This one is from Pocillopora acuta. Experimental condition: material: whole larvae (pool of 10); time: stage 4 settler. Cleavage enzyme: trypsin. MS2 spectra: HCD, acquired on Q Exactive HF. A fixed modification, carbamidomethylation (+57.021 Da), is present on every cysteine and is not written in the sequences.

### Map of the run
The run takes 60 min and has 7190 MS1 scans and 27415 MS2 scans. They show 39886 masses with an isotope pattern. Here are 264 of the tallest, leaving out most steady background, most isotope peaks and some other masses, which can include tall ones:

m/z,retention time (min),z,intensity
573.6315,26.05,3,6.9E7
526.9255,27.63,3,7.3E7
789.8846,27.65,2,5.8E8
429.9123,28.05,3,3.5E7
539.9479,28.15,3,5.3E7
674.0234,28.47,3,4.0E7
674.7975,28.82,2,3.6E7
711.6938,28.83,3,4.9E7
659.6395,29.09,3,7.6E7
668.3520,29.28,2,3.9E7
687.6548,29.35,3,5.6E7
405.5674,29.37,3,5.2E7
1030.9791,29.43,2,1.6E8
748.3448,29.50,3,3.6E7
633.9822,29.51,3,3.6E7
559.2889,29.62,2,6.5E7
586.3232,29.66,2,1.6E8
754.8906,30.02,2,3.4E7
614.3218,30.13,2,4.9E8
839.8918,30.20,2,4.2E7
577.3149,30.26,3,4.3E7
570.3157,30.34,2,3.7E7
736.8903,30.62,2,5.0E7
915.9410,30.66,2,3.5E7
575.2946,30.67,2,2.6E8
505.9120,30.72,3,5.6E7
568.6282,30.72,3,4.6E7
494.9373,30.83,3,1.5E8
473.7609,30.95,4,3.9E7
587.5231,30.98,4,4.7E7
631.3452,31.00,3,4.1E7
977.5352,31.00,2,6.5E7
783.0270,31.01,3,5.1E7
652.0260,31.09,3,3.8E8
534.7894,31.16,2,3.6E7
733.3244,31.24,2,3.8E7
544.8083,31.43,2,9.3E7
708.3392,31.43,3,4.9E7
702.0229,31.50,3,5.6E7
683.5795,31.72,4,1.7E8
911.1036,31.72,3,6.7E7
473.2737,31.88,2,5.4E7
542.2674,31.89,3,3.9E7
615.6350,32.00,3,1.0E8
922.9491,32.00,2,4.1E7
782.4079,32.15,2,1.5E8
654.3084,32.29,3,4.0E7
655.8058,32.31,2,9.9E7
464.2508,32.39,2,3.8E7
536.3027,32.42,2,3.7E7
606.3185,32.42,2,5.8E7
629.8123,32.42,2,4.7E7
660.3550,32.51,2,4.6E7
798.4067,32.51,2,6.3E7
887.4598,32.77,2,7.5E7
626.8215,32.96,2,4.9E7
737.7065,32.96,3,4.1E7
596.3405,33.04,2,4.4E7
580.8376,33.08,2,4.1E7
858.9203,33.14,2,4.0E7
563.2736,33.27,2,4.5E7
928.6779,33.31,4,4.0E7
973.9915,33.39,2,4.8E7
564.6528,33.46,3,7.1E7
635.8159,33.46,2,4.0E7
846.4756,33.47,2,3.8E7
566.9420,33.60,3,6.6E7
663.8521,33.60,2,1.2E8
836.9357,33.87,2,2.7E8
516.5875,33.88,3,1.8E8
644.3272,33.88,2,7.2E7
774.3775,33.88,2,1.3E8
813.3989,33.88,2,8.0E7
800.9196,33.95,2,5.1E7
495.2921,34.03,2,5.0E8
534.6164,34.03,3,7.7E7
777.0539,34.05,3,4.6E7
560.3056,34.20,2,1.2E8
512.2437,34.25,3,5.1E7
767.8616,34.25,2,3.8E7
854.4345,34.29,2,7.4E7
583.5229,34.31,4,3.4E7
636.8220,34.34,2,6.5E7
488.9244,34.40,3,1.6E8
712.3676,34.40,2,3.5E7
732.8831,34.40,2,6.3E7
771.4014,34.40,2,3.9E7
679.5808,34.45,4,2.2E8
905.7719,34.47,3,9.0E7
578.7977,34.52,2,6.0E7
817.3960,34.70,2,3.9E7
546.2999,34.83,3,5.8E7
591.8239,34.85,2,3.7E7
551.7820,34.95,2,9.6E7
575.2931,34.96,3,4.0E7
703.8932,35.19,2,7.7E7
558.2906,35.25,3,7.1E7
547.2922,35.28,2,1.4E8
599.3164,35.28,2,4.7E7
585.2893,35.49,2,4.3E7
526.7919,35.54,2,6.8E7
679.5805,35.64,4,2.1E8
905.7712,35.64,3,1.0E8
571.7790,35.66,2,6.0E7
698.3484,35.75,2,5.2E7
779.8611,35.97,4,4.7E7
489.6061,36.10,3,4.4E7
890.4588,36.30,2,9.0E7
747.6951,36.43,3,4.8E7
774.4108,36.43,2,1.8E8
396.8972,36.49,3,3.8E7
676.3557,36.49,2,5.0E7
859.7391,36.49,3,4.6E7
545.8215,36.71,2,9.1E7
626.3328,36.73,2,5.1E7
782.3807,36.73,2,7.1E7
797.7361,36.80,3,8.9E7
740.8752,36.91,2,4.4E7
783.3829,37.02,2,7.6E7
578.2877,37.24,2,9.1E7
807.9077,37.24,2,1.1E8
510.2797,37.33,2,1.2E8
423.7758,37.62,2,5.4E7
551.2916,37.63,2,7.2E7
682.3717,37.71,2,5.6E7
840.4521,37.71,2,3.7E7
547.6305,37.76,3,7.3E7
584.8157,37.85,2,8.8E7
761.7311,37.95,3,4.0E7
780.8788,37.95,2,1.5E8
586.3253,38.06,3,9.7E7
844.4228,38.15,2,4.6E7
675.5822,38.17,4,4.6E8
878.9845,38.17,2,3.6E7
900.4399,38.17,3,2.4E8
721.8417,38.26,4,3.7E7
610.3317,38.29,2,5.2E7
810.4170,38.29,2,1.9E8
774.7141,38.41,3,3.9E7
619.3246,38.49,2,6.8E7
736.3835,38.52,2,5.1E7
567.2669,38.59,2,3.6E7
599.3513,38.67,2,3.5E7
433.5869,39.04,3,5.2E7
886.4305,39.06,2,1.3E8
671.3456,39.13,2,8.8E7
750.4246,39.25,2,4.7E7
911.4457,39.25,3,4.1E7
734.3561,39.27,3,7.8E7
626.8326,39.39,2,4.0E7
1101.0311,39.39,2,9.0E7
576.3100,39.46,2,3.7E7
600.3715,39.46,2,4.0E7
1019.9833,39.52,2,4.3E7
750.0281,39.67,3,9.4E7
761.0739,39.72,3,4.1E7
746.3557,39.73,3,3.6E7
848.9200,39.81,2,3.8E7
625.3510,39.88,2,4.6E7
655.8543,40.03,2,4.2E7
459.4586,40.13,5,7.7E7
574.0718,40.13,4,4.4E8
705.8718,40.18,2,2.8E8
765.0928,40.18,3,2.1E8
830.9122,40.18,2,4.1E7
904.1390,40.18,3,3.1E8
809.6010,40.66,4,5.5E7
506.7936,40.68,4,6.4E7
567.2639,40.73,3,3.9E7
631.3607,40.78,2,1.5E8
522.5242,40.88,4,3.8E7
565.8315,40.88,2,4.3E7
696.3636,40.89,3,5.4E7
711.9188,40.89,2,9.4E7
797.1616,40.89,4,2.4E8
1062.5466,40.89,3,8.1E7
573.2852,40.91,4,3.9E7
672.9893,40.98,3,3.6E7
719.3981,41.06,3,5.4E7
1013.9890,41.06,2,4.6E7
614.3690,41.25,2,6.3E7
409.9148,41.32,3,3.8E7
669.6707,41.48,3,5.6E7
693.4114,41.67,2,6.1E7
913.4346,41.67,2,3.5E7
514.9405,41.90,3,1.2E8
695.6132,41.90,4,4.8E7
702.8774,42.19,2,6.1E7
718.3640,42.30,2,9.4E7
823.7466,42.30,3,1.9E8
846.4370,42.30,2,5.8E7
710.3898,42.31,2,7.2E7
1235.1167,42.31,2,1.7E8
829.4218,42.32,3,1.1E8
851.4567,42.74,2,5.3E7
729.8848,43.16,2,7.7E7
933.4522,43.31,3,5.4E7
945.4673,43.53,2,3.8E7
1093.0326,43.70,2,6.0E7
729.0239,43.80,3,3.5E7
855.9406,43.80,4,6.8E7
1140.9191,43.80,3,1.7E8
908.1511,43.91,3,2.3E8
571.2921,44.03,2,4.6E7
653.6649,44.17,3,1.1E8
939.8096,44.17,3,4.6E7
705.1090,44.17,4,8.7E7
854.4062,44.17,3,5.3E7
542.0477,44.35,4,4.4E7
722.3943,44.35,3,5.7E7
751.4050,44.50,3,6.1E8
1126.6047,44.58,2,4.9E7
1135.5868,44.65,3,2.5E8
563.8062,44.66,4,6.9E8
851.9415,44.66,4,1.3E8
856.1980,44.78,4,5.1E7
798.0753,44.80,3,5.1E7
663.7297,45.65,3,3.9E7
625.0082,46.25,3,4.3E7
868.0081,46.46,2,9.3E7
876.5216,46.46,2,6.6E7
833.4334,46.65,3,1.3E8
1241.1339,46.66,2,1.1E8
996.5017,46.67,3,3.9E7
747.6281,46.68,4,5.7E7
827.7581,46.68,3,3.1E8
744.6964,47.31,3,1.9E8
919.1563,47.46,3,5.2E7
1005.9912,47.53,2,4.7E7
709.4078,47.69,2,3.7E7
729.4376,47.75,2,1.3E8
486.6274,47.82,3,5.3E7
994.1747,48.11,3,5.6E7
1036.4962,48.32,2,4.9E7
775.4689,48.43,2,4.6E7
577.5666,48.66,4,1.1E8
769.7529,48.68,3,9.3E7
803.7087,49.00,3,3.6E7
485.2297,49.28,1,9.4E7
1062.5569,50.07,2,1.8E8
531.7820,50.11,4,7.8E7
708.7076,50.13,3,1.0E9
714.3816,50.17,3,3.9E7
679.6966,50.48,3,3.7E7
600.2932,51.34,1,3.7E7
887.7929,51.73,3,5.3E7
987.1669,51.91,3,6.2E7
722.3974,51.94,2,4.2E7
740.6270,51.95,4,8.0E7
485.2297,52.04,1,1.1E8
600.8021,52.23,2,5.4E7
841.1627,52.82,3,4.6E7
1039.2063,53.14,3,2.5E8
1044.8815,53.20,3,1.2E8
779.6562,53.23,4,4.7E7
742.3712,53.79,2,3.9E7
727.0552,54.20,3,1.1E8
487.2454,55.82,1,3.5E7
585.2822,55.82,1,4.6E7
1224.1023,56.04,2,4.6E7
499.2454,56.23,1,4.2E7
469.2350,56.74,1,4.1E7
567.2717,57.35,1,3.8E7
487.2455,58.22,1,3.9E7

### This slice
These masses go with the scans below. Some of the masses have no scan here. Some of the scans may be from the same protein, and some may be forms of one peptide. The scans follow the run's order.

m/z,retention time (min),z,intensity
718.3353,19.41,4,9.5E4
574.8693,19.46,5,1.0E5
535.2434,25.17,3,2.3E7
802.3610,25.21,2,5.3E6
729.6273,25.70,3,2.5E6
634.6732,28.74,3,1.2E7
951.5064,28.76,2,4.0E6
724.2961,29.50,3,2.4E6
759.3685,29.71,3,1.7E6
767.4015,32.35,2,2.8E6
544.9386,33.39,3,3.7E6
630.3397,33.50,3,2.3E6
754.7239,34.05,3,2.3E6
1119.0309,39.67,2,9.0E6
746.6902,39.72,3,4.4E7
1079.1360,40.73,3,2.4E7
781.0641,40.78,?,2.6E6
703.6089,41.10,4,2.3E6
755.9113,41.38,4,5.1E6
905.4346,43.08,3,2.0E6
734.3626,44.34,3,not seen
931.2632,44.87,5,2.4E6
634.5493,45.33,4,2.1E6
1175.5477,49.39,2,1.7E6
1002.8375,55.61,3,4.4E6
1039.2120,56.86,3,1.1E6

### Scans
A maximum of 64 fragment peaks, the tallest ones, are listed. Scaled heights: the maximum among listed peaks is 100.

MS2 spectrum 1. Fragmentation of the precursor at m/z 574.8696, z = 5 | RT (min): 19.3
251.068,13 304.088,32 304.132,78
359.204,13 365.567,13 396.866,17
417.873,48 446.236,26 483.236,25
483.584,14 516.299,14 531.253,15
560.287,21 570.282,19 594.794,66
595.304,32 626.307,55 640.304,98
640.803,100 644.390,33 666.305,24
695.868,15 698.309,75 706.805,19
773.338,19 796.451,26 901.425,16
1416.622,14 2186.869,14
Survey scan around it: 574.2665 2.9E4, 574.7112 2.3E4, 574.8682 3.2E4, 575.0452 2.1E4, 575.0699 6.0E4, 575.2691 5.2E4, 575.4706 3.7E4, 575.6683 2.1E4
Proposed sequence: FRHELIHEGCPVDDTVKM[Oxidation]EDSPSR (confidence 90%)
Assigned peaks: y3+ at 359.204, y4+ at 446.236, y14+++ at 531.253, b9++ at 560.287, b4+ at 570.282, b10++ at 640.304, y11++ at 640.803, y12-CH4SO++ at 666.305, y12++ at 698.309, b6+ at 796.451

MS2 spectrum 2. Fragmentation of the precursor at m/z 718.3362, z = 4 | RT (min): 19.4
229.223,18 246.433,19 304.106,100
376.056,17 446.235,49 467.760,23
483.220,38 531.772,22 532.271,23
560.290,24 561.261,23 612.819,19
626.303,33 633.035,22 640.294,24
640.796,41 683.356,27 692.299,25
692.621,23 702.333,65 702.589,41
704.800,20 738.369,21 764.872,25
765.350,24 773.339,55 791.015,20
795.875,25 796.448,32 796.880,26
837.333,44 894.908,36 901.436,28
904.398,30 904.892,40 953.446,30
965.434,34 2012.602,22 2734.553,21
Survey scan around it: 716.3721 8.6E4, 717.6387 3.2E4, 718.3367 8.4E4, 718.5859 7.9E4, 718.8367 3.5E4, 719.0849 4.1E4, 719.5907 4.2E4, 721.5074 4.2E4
Same neutral mass as scan 1, in a different charge state and at about the same time. Shared peaks include that scan's b6+, b9++, b10++, y4+ and y11++.
Proposed sequence: FRHELIHEGCPVDDTVKM[Oxidation]EDSPSR (confidence 90%)
Assigned peaks: y4+ at 446.235, y8++ at 483.220, b8++ at 531.772, b8++ iso1 at 532.271, b9++ at 560.290, y5+ at 561.261, b10++ at 640.294, y11++ at 640.796, b5+ at 683.356, y18+++ at 692.299, prec-CH4SO++++ at 702.333, prec-CH4SO++++ iso1 at 702.589, b12++ at 738.369, y7-CH4SO+ at 773.339, b13++ at 795.875, b6+ at 796.448, y7+ at 837.333, b15-H2O++ at 894.908, y8-CH4SO+ at 901.436, y16++ at 904.892, b16++ at 953.446, y8+ at 965.434

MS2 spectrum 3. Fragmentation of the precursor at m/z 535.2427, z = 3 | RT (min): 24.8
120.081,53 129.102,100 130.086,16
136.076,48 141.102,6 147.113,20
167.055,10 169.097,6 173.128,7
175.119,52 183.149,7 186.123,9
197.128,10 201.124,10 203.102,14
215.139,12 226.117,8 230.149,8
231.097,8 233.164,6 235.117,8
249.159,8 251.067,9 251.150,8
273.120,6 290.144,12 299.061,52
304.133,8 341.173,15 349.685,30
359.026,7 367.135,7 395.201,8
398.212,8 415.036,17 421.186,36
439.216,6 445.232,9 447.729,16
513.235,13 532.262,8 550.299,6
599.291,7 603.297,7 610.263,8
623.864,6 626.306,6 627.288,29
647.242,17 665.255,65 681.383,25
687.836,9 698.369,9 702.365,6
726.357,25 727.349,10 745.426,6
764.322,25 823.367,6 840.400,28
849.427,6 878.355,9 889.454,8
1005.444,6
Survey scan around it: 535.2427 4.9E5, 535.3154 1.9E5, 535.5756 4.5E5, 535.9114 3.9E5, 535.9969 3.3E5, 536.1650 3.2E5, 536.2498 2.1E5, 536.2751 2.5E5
Proposed sequence: FLHDNVNVEDMDR (confidence 99%)
Assigned peaks: immonium F at 120.081, y1+ at 175.119, a2+ at 233.164, y2-NH3+ at 273.120, y2+ at 290.144, int HDN at 367.135, y3+ at 421.186, a5+ at 599.291, b5-NH3+ at 610.263, b5+ at 627.288, y5-H2O+ at 647.242, y5+ at 665.255, b6+ at 726.357, y6+ at 764.322, b7-NH3+ at 823.367, b7+ at 840.400

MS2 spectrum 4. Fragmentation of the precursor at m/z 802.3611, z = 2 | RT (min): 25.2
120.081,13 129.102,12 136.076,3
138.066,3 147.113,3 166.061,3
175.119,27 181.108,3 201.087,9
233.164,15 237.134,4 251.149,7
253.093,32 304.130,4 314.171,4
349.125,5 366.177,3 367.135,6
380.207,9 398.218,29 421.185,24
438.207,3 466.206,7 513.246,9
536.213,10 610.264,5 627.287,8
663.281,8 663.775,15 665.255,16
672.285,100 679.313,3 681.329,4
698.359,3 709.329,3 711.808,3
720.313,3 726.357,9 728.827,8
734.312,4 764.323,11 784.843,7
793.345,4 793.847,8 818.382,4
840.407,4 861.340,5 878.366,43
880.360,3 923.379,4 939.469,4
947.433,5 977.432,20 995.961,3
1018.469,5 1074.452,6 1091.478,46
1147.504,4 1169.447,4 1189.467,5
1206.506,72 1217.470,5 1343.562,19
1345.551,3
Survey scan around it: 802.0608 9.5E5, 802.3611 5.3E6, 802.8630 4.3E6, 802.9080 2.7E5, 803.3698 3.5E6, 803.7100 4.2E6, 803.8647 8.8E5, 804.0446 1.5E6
Same neutral mass as scan 3, in a different charge state and at about the same time. Shared peaks include that scan's b5+, b6+, b7+, y1+, y3+, y5+ and y6+.
Proposed sequence: FLHDNVNVEDMDR (confidence 99%)
Assigned peaks: immonium F at 120.081, y1+ at 175.119, a2+ at 233.164, int LH at 251.149, int HD at 253.093, int LHD at 366.177, int HDN at 367.135, b3-H2O+ at 380.207, b3+ at 398.218, y3+ at 421.185, int HDNV at 466.206, b4+ at 513.246, y4+ at 536.213, b5-NH3+ at 610.264, b5+ at 627.287, y11-H2O++ at 663.281, y11-NH3++ at 663.775, y5+ at 665.255, y11++ at 672.285, a6+ at 698.359, b6-NH3+ at 709.329, y12-NH3++ at 720.313, b6+ at 726.357, y12++ at 728.827, y6+ at 764.323, prec-NH3++ at 793.847, b7+ at 840.407, y7-NH3+ at 861.340, y7+ at 878.366, b8+ at 939.469, y8+ at 977.432, y9-NH3+ at 1074.452, y9+ at 1091.478, y10+ at 1206.506, y11+ at 1343.562

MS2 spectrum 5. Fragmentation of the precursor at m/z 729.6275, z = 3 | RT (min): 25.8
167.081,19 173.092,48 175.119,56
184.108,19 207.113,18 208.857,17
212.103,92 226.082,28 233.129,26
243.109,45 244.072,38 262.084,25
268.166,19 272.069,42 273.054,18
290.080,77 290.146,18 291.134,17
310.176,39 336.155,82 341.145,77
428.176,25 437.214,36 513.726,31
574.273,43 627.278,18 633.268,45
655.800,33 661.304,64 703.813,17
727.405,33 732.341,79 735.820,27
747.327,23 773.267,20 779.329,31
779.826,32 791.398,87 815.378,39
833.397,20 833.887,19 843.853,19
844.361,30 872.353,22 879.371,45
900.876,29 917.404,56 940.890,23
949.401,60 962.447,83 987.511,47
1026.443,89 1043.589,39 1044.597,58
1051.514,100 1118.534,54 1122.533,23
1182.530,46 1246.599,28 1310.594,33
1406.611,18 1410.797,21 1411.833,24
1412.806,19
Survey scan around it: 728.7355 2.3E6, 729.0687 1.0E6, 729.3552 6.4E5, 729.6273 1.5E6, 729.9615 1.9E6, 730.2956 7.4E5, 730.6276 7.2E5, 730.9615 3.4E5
Proposed sequence: ECPNESCGAGVFM[Oxidation]ASHFDR (confidence 99%)
Assigned peaks: y1+ at 175.119, a2+ at 262.084, b2-H2O+ at 272.069, b2+ at 290.080, y2+ at 290.146, int PNE at 341.145, int PNES at 428.176, y3+ at 437.214, y8++ at 513.726, y4+ at 574.273, y17+++ at 633.268, y12++ at 655.800, y5+ at 661.304, y13-CH4SO++ at 703.813, y6+ at 732.341, y13++ at 735.820, y14++ at 779.329, y14++ iso1 at 779.826, y7-CH4SO+ at 815.378, y15++ at 843.853, y15++ iso1 at 844.361, y7+ at 879.371, y16++ at 900.876, y17-CH4SO++ at 917.404, y17-NH3++ at 940.890, y17++ at 949.401, y8-CH4SO+ at 962.447, y8+ at 1026.443, y10-CH4SO+ at 1118.534, y10+ at 1182.530, y12-CH4SO+ at 1246.599, y12+ at 1310.594

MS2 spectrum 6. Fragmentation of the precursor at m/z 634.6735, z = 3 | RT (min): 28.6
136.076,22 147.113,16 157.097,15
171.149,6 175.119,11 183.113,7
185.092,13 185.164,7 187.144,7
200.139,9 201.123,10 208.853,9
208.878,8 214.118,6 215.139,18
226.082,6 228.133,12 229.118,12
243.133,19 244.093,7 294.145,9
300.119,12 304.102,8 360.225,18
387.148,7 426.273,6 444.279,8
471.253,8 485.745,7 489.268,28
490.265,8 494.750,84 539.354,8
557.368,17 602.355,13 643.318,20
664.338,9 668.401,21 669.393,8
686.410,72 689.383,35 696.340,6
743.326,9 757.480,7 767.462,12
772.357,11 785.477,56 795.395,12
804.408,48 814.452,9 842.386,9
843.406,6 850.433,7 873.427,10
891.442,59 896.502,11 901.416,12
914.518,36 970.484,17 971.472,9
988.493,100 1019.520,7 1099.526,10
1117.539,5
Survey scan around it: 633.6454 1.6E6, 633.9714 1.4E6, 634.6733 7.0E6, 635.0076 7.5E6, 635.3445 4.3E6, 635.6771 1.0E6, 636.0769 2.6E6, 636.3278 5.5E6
Proposed sequence: KTITLEVEPSDSIENVK (confidence 99%)
Assigned peaks: y1+ at 147.113, int PS-CO at 157.097, int SI-H2O at 183.113, int PS at 185.092, int TI-CO at 187.144, int SI at 201.123, int NV at 214.118, int TI at 215.139, int EN-H2O at 226.082, int EV at 229.118, int LE at 243.133, int EN at 244.093, int PSD at 300.119, y3+ at 360.225, int PSDS at 387.148, b4-H2O+ at 426.273, b4+ at 444.279, y4-H2O+ at 471.253, y9-H2O++ at 485.745, y4+ at 489.268, y9++ at 494.750, b5-H2O+ at 539.354, b5+ at 557.368, y5+ at 602.355, b6-H2O+ at 668.401, b6+ at 686.410, y6+ at 689.383, a7+ at 757.480, b7-H2O+ at 767.462, b7+ at 785.477, y7+ at 804.408, y8-H2O+ at 873.427, y8+ at 891.442, b8-H2O+ at 896.502, b8+ at 914.518, y9-H2O+ at 970.484, y9-NH3+ at 971.472, y9+ at 988.493, y10-H2O+ at 1099.526, y10+ at 1117.539

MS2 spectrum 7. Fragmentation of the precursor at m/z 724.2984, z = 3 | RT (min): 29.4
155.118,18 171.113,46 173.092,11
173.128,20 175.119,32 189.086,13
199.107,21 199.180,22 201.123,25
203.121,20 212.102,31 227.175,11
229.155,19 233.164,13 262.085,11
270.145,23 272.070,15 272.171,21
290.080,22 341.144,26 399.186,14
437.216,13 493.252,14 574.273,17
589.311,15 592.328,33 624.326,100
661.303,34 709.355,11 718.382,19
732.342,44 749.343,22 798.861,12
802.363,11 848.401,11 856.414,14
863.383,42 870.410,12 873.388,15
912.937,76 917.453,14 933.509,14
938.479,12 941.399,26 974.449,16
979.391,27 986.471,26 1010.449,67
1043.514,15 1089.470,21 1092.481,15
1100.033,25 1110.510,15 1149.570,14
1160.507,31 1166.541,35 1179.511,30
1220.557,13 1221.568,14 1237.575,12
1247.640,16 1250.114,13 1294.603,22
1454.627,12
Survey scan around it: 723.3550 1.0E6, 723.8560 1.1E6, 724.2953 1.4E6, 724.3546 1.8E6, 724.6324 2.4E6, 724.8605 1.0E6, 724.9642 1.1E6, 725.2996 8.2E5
Compared with scan 5, this peptide measures about 15.99 Da lighter. Recurring here: that scan's b2+, y1+, y3+, y4+, y5+ and y6+. Moved by the same mass, divided by the ion's charge: scan 5's y7+ to 863.383, y8+ to 1010.449, y10+ to 1166.541, y12+ to 1294.603, y17++ to 941.399.
Proposed sequence: ECPNESCGAGVFMASHFDR (confidence 99%)
Assigned peaks: y1+ at 175.119, a2+ at 262.085, b2-H2O+ at 272.070, b2+ at 290.080, int PNE at 341.144, y3+ at 437.216, y4+ at 574.273, y5+ at 661.303, y6+ at 732.342, y7+ at 863.383, y17++ at 941.399, y8+ at 1010.449, y9-NH3+ at 1092.481, y10+ at 1166.541, y11-NH3+ at 1220.557, y11-NH3+ iso1 at 1221.568, y11+ at 1237.575, y12+ at 1294.603, y13+ at 1454.627

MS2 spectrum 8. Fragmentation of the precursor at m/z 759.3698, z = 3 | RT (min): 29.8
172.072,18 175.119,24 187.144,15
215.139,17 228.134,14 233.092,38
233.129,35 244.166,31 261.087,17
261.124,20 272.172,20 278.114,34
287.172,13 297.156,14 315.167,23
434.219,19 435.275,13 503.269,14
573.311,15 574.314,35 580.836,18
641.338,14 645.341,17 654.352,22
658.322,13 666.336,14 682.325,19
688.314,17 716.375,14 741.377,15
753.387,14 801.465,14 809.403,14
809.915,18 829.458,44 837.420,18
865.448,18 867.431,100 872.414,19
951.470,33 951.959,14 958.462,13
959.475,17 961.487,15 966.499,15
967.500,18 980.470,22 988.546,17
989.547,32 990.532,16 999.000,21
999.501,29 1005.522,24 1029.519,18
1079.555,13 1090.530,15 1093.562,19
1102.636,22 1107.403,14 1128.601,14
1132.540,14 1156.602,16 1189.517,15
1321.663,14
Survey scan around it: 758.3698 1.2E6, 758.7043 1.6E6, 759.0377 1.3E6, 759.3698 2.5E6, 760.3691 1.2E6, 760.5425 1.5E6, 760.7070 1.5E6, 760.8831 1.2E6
Proposed sequence: YNPYTQSVEVLDSKDQIM[Oxidation]K as its M+2 isotope (confidence 80%)
Assigned peaks: b2-NH3+ at 261.087, b2+ at 278.114, y17+++ at 666.336, y14-H2O++ at 809.403, y14-NH3++ at 809.915, y7+ at 865.448, y8+ at 980.470, y17++ at 999.000, y17++ iso1 at 999.501, y9+ at 1093.562, y11+ at 1321.663

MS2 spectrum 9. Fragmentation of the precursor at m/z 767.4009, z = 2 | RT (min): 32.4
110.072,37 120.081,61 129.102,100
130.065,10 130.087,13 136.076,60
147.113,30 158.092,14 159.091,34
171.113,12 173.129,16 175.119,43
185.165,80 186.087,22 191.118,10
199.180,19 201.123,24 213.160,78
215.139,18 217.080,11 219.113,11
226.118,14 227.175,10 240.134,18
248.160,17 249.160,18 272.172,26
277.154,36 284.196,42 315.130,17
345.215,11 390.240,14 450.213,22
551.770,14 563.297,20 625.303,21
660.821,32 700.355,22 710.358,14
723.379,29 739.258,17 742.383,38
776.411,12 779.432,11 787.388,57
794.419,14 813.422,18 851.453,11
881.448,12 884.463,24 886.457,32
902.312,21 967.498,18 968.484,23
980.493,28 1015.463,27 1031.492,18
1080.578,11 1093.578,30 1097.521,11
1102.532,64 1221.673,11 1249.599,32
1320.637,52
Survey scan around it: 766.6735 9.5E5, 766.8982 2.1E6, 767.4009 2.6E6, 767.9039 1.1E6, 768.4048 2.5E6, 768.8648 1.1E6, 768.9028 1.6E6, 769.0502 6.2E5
Proposed sequence: IYLIM[Oxidation]AAPNDIQR (confidence 85%)
Assigned peaks: immonium Y at 136.076, y1-NH3+ at 158.092, y1+ at 175.119, a2+ at 249.160, b2+ at 277.154, b3+ at 390.240, y6+ at 742.383, y7+ at 813.422, y8+ at 884.463, y9-CH4SO+ at 967.498, y9+ at 1031.492, y10-CH4SO+ at 1080.578

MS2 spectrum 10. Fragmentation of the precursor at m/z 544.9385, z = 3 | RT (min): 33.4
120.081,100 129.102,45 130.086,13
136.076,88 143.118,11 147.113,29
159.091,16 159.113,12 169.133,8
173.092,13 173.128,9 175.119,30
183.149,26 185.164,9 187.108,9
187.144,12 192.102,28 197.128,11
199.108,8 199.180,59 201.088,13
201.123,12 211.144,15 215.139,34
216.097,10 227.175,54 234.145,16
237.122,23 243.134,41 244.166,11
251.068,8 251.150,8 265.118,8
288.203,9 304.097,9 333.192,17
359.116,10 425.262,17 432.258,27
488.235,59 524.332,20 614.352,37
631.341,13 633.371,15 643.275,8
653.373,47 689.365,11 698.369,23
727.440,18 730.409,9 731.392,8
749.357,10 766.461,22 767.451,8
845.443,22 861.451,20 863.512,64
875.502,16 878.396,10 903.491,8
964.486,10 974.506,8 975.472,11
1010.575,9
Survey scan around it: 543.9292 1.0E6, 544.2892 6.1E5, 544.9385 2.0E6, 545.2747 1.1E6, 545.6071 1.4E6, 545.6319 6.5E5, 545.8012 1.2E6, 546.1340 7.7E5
Proposed sequence: YTQDDFPIEVHLR (confidence 99%)
Assigned peaks: immonium F at 120.081, immonium Y at 136.076, y1+ at 175.119, a2+ at 237.122, b2+ at 265.118, y2+ at 288.203, y3+ at 425.262, y7++ at 432.258, y4+ at 524.332, y5+ at 653.373, y6+ at 766.461, y7+ at 863.512, y8+ at 1010.575

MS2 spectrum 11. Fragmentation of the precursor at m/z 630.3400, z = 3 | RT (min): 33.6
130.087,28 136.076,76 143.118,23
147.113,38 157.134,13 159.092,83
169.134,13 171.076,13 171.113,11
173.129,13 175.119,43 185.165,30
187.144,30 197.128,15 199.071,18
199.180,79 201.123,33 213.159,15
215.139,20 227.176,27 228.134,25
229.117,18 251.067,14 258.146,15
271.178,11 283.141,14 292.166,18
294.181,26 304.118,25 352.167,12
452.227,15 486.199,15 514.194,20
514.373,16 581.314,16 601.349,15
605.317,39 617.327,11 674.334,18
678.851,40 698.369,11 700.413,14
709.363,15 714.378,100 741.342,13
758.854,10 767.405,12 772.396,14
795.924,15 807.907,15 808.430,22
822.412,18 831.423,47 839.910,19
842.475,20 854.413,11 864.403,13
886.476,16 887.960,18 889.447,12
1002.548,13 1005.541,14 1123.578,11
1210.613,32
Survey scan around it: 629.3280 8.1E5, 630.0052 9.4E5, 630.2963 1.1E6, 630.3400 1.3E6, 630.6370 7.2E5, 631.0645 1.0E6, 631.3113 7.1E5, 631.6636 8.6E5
Proposed sequence: unknown

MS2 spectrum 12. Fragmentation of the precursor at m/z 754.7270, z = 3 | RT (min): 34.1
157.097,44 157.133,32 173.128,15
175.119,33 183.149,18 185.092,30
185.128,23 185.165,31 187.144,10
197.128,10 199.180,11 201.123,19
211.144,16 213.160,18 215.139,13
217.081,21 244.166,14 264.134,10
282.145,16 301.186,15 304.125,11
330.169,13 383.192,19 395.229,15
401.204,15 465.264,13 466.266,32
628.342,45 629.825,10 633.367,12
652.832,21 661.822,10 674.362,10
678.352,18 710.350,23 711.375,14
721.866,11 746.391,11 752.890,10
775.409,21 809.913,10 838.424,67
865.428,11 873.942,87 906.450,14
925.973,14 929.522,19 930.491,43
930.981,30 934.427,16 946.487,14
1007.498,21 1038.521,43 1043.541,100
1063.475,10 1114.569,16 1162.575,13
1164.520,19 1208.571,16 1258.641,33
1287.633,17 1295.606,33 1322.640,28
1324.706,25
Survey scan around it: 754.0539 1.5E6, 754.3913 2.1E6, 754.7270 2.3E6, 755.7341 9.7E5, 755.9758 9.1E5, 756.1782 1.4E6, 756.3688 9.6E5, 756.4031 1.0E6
Proposed sequence: ALSEIAGNSLPYDNLEEIRR as its M+2 isotope (confidence 90%)
Assigned peaks: a2+ at 157.133, int LS-CO at 173.128, y1+ at 175.119, int LP-CO at 183.149, b2+ at 185.128, int LS at 201.123, int LP at 211.144, int SE at 217.081, a3+ at 244.166, b4-H2O+ at 383.192, b4+ at 401.204, y7++ at 465.264, y10++ at 652.832, y12++ at 752.890, y13++ at 809.913, y14++ at 838.424, y15-NH3++ at 865.428, y15++ at 873.942, y7+ at 929.522, y16++ at 930.491, y18++ at 1038.521, y10-NH3+ at 1287.633

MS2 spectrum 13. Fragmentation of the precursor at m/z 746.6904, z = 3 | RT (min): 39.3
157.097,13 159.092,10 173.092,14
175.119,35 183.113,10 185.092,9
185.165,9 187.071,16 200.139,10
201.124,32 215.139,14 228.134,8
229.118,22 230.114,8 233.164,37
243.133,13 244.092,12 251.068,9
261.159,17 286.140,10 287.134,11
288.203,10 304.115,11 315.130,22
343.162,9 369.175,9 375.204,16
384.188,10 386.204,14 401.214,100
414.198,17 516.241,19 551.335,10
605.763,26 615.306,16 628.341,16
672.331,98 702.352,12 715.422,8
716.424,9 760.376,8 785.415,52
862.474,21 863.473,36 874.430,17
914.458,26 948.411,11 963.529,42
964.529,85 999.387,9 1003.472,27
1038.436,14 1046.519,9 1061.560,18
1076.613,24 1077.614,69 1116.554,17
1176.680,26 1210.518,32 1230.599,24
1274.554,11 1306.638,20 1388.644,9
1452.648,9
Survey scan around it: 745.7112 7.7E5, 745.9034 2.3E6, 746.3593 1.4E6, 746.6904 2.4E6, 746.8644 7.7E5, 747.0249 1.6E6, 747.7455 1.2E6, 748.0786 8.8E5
Proposed sequence: GEYALSLDIFKDESYGEGSR as its M+2 isotope (confidence 25%)
Assigned peaks: y1+ at 175.119, b2+ at 187.071, b5-H2O+ at 516.241, y9+ at 999.387, y11+ at 1274.554

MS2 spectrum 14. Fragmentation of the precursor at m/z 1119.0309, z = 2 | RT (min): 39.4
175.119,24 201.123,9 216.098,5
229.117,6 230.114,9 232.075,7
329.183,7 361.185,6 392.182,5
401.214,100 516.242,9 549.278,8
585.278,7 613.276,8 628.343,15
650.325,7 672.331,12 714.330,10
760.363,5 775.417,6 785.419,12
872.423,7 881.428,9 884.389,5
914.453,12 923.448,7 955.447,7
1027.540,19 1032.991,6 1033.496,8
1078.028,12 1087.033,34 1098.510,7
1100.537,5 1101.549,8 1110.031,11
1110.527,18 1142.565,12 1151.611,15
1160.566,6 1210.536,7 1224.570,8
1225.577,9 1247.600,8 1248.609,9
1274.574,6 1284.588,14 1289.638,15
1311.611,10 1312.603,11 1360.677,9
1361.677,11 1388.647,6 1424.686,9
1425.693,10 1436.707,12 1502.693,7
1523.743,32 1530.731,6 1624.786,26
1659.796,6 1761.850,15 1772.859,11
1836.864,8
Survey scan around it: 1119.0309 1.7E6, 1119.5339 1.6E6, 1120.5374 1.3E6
Proposed sequence: GEYALSLDIFKDESYGEGSR as its M+1 isotope (confidence 60%)
Assigned peaks: y1+ at 175.119, b5-H2O+ at 516.242, y8+ at 884.389, prec-NH3++ at 1110.031, prec-NH3++ iso1 at 1110.527, y11+ at 1274.574, y13+ at 1502.693

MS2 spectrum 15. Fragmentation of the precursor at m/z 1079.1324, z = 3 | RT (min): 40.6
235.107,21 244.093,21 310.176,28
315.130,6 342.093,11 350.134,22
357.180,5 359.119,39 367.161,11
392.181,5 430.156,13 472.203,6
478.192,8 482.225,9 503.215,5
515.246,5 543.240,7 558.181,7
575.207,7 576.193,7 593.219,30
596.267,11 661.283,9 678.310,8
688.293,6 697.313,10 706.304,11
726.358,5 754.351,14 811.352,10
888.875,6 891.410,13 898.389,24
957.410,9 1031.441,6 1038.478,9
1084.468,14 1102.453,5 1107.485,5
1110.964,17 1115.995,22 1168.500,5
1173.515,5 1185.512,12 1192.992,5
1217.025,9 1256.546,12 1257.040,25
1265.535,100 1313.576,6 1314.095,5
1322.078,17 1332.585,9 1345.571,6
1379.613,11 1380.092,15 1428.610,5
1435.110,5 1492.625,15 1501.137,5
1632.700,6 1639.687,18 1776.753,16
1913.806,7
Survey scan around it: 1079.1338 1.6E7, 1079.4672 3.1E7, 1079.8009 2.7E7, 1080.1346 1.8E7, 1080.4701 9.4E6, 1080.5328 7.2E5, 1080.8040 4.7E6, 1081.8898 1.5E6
Proposed sequence: no confident match

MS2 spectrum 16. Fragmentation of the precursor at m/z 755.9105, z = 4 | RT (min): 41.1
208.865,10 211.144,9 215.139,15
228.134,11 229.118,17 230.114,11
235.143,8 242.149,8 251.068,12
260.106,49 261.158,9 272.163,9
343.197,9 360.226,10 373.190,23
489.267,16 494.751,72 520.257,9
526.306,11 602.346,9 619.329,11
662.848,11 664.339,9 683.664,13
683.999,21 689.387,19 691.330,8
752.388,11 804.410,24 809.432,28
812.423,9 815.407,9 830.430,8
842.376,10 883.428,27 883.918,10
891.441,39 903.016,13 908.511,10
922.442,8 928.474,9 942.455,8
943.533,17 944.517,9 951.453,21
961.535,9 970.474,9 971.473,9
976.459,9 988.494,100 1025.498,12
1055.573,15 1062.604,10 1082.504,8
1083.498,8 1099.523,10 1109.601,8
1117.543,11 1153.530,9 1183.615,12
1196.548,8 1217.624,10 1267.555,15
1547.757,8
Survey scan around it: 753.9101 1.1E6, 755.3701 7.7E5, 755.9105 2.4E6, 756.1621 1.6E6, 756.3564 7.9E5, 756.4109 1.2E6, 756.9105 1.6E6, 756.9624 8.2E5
Compared with scan 6, this peptide measures about 1118.61 Da heavier. The peaks in common include that scan's y4+, y5+, y6+, y7+, y8+, y9+, y9++ and y10+.
Proposed sequence: MQIFVKTLTGKTITLEVEPSDSIENVK (confidence 99%)
Assigned peaks: int TL at 215.139, int EV at 229.118, int QI at 242.149, b2+ at 260.106, int IF at 261.158, y3-NH3+ at 343.197, y3+ at 360.226, b3+ at 373.190, y4+ at 489.267, y9++ at 494.751, b4+ at 520.257, y5+ at 602.346, b5+ at 619.329, y6+ at 689.387, y7+ at 804.410, y8+ at 891.441, b16++ at 903.016, b8-H2O+ at 943.533, b8-NH3+ at 944.517, y9-H2O+ at 970.474, y9-NH3+ at 971.473, y9+ at 988.494, b9+ at 1062.604, y10-H2O+ at 1099.523, y10+ at 1117.543

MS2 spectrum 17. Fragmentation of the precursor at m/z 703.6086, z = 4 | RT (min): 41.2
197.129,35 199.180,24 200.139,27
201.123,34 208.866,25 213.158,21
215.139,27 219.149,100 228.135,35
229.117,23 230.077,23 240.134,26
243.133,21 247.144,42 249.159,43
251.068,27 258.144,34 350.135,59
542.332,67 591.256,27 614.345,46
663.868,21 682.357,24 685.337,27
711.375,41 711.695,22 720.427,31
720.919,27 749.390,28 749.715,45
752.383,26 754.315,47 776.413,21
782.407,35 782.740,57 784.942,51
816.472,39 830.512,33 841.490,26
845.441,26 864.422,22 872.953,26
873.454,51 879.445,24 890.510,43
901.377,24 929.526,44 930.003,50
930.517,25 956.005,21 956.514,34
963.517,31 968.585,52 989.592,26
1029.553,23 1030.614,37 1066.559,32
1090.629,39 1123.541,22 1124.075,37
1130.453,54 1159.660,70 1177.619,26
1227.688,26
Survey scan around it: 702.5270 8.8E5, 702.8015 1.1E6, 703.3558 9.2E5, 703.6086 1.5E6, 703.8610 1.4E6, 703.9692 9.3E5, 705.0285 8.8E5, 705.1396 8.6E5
Proposed sequence: VPFSCYFNDLEIVHTVGYKPVAQK (confidence 99%)
Assigned peaks: b2+ at 197.129, y2-NH3+ at 258.144, y5+ at 542.332, b5+ at 591.256, y11++ at 614.345, y12++ at 663.868, y13++ at 720.427, b6+ at 754.315, y14++ at 784.942, y7-NH3+ at 816.472, y15++ at 841.490, y8+ at 890.510, b7+ at 901.377, y17++ at 956.005, y17++ iso1 at 956.514, y9+ at 989.592, y18++ at 1029.553, y10+ at 1090.629, b9+ at 1130.453, y11+ at 1227.688

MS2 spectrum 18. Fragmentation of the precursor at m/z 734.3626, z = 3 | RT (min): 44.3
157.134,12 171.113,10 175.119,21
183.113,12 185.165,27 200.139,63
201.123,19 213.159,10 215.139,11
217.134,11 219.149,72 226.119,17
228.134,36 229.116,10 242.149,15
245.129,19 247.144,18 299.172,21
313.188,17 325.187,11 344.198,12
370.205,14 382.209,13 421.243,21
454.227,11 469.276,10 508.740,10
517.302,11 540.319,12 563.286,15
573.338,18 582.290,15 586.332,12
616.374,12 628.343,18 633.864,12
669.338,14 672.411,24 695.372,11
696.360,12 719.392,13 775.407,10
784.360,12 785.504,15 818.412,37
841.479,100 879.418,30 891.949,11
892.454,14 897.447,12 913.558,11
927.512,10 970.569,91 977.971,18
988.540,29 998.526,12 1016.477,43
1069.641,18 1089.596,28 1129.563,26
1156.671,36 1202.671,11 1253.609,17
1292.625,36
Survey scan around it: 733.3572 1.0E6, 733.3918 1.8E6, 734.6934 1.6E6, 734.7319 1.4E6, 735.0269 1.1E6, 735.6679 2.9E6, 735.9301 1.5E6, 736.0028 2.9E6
Proposed sequence: FVGDFPFVYLHCSVVVCR (confidence 99%)
Assigned peaks: y1+ at 175.119, a2+ at 219.149, b2+ at 247.144, int PFV at 344.198, y8++ at 508.740, y6+ at 719.392, y13++ at 818.412, y7+ at 879.418, y14++ at 891.949, y14++ iso1 at 892.454, y16++ at 977.971, y8+ at 1016.477, y9+ at 1129.563, y10+ at 1292.625
Likely interfering peptide: ALQSVGQIVGEVLR [z=2] - b3+ at 313.188, y5+ at 573.338, y9+ at 970.569, y10+ at 1069.641, y11+ at 1156.671

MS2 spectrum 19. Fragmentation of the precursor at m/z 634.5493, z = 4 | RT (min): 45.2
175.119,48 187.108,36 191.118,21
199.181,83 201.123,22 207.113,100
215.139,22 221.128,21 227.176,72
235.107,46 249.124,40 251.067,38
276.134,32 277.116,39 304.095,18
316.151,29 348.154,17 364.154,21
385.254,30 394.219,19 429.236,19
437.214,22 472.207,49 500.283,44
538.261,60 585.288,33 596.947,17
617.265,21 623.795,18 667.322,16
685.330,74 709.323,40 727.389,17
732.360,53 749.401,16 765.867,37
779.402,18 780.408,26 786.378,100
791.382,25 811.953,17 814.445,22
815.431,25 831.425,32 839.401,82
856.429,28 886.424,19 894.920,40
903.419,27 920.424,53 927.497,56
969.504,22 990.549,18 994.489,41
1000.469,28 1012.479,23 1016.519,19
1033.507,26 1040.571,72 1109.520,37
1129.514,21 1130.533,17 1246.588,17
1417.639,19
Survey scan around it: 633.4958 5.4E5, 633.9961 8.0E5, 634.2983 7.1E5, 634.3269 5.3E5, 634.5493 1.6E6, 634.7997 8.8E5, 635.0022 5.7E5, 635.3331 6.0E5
Proposed sequence: FSFEAFQFLGNHDYVFIHCR as its M+1 isotope (confidence 99%)
Assigned peaks: y1+ at 175.119, a2+ at 207.113, b2+ at 235.107, int FEA at 348.154, y3+ at 472.207, y4+ at 585.288, y9++ at 623.795, y11++ at 709.323, y5+ at 732.360, y12++ at 765.867, y6+ at 831.425, y13++ at 839.401, y14-NH3++ at 894.920, y14++ at 903.419, y7+ at 994.489, y16++ at 1012.479, y8+ at 1109.520, y9+ at 1246.588, y11+ at 1417.639

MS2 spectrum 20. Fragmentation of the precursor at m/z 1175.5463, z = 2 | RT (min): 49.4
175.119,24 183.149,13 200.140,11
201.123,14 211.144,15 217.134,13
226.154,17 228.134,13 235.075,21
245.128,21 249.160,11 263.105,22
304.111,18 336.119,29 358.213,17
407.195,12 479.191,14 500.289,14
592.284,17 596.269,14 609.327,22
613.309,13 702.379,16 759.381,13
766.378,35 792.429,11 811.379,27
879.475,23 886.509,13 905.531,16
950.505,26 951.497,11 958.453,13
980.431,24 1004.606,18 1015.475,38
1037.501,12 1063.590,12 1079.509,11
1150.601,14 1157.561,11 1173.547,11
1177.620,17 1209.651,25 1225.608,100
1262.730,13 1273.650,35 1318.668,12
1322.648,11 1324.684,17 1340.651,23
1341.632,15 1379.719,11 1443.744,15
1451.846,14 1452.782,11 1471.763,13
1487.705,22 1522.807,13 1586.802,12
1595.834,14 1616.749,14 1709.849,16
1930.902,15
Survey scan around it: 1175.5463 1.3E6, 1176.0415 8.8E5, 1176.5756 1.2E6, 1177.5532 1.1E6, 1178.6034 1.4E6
Proposed sequence: YGDVEEAN[Deamidated]FFNLALGLM[Oxidation]QSSK (confidence 98%)
Assigned peaks: b3+ at 336.119, y5+ at 596.269, y7-CH4SO+ at 702.379, y7+ at 766.378, y8+ at 879.475, y9+ at 950.505, y17++ at 958.453, y10+ at 1063.590, y11+ at 1177.620, y12+ at 1324.684, y13+ at 1471.763, y14+ at 1586.802

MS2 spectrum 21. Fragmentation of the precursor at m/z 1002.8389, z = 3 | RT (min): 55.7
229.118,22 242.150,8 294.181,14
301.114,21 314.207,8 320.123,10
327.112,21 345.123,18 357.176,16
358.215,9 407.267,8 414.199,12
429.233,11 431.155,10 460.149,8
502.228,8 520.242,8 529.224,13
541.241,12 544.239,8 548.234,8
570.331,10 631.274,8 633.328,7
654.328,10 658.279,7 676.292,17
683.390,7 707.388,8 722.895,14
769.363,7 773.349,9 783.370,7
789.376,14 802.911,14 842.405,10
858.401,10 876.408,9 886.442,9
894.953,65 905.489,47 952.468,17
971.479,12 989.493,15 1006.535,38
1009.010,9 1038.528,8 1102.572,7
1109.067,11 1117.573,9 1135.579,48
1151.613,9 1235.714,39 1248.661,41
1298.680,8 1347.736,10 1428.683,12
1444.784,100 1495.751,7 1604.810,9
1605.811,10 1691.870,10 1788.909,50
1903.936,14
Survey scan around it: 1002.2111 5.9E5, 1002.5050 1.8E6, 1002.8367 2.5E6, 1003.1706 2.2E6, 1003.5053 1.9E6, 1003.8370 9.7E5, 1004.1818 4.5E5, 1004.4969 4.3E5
Proposed sequence: DLQGDFLSLLDPSCPVIETPTHYIFK as its M+1 isotope (confidence 99%)
Assigned peaks: b2+ at 229.118, int LQ at 242.150, y2+ at 294.181, int QGD at 301.114, int LSL at 314.207, int GDF at 320.123, int PSC-H2O at 327.112, int PSC at 345.123, b3+ at 357.176, y3+ at 407.267, b4+ at 414.199, int SLLD at 429.233, int DPSC at 460.149, b5+ at 529.224, int PSCPV at 541.241, y4+ at 570.331, int PSCPVI at 654.328, b6-H2O+ at 658.279, b6+ at 676.292, y5+ at 707.388, y12++ at 722.895, b7+ at 789.376, y13++ at 802.911, b8-H2O+ at 858.401, b8+ at 876.408, y15-NH3++ at 886.442, y15++ at 894.953, y7+ at 905.489, y16++ at 952.468, b9-H2O+ at 971.479, b9+ at 989.493, y8+ at 1006.535, y17++ at 1009.010, b10+ at 1102.572, y19++ at 1109.067, y9-H2O+ at 1117.573, y9+ at 1135.579, y10+ at 1248.661, y11+ at 1347.736, y12+ at 1444.784, y13+ at 1604.810, y13+ iso1 at 1605.811, y15+ at 1788.909, y16+ at 1903.936

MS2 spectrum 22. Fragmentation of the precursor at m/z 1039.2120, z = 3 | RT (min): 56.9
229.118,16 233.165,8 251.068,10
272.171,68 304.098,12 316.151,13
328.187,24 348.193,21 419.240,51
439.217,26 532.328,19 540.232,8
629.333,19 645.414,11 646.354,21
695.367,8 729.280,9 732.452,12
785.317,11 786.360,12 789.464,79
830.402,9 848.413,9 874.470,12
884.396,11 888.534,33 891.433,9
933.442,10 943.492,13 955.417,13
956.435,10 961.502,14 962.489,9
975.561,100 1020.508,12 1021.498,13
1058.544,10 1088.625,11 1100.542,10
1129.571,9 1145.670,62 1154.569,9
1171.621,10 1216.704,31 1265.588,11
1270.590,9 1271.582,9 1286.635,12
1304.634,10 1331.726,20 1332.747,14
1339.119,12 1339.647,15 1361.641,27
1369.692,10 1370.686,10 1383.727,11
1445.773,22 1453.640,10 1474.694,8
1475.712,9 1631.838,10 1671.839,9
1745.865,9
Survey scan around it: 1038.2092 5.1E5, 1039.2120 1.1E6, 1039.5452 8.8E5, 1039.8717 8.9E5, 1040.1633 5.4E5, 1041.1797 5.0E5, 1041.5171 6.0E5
Proposed sequence: unknown

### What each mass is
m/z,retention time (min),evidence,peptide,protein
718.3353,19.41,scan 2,FRHELIHEGCPVDDTVKM[Oxidation]EDSPSR,ZP domain-containing protein (A0A3M6TQ99)
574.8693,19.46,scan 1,FRHELIHEGCPVDDTVKM[Oxidation]EDSPSR,ZP domain-containing protein (A0A3M6TQ99)
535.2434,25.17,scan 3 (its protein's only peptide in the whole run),FLHDNVNVEDMDR,Uncharacterized protein (A0AAU9XVS9) (rests on one peptide)
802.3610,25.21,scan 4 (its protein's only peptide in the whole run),FLHDNVNVEDMDR,Uncharacterized protein (A0AAU9XVS9) (rests on one peptide)
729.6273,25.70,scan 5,ECPNESCGAGVFM[Oxidation]ASHFDR,Ubiquitin-like domain-containing protein (A0AAU9XE89)
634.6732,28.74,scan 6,KTITLEVEPSDSIENVK,Ubiquitin-like domain-containing protein (A0AAU9XE89)
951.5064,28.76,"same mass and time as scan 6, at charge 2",KTITLEVEPSDSIENVK,Ubiquitin-like domain-containing protein (A0AAU9XE89)
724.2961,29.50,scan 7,ECPNESCGAGVFMASHFDR,Ubiquitin-like domain-containing protein (A0AAU9XE89)
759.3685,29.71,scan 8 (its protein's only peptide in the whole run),YNPYTQSVEVLDSKDQIM[Oxidation]K as its M+2 isotope (uncertain),"phenylalanine 4-monooxygenase (A0AAU9WQJ1), if the peptide is right (rests on one peptide)"
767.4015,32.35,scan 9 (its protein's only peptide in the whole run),IYLIM[Oxidation]AAPNDIQR,RanBD1 domain-containing protein (A0A3M6U347) (rests on one peptide)
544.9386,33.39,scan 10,YTQDDFPIEVHLR,ZP domain-containing protein (A0A3M6TQ99)
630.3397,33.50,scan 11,unknown,-
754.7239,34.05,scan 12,ALSEIAGNSLPYDNLEEIRR as its M+2 isotope,"NADH-ubiquinone oxidoreductase 75 kDa subunit, mitochondrial (A0A3M6UVB5)"
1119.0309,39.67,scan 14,GEYALSLDIFKDESYGEGSR as its M+1 isotope (uncertain),"ZP domain-containing protein (A0A3M6TQ99), if the peptide is right"
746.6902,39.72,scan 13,GEYALSLDIFKDESYGEGSR as its M+2 isotope (only a guess),"ZP domain-containing protein (A0A3M6TQ99), if the peptide is right"
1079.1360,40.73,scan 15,unknown,-
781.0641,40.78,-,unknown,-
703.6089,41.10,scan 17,VPFSCYFNDLEIVHTVGYKPVAQK,ZP domain-containing protein (A0A3M6TQ99)
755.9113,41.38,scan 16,MQIFVKTLTGKTITLEVEPSDSIENVK,Ubiquitin-like domain-containing protein (A0AAU9XE89)
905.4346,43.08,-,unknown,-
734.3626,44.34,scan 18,FVGDFPFVYLHCSVVVCR,ZP domain-containing protein (A0A3M6TQ99)
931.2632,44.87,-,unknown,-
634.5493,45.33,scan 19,FSFEAFQFLGNHDYVFIHCR as its M+1 isotope,ZP domain-containing protein (A0A3M6TQ99)
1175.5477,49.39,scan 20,YGDVEEAN[Deamidated]FFNLALGLM[Oxidation]QSSK,"NADH-ubiquinone oxidoreductase 75 kDa subunit, mitochondrial (A0A3M6UVB5)"
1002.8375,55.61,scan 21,DLQGDFLSLLDPSCPVIETPTHYIFK as its M+1 isotope,ZP domain-containing protein (A0A3M6TQ99)
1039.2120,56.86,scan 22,unknown,-

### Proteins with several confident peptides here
- Scans 1, 2, 10, 17, 18, 19 and 21: 6 peptides of ZP domain-containing protein (pdam_00020594, A0A3M6TQ99, Pocillopora damicornis). These scans cover residues 159-184, 327-350, 362-379, 774-797, 834-846 and 911-930 of its 1156 residues. Scans 13 and 14 may belong here too.
- Scans 5, 6, 7 and 16: 3 peptides of Ubiquitin-like domain-containing protein (PMEA_00022365, A0AAU9XE89, Pocillopora meandrina). These scans cover residues 1-27 and 166-184 of its 203 residues.
- Scans 12 and 20: 2 peptides of NADH-ubiquinone oxidoreductase 75 kDa subunit, mitochondrial (pdam_00005805, A0A3M6UVB5, Pocillopora damicornis). These scans cover residues 607-626 and 638-658 of its 700 residues.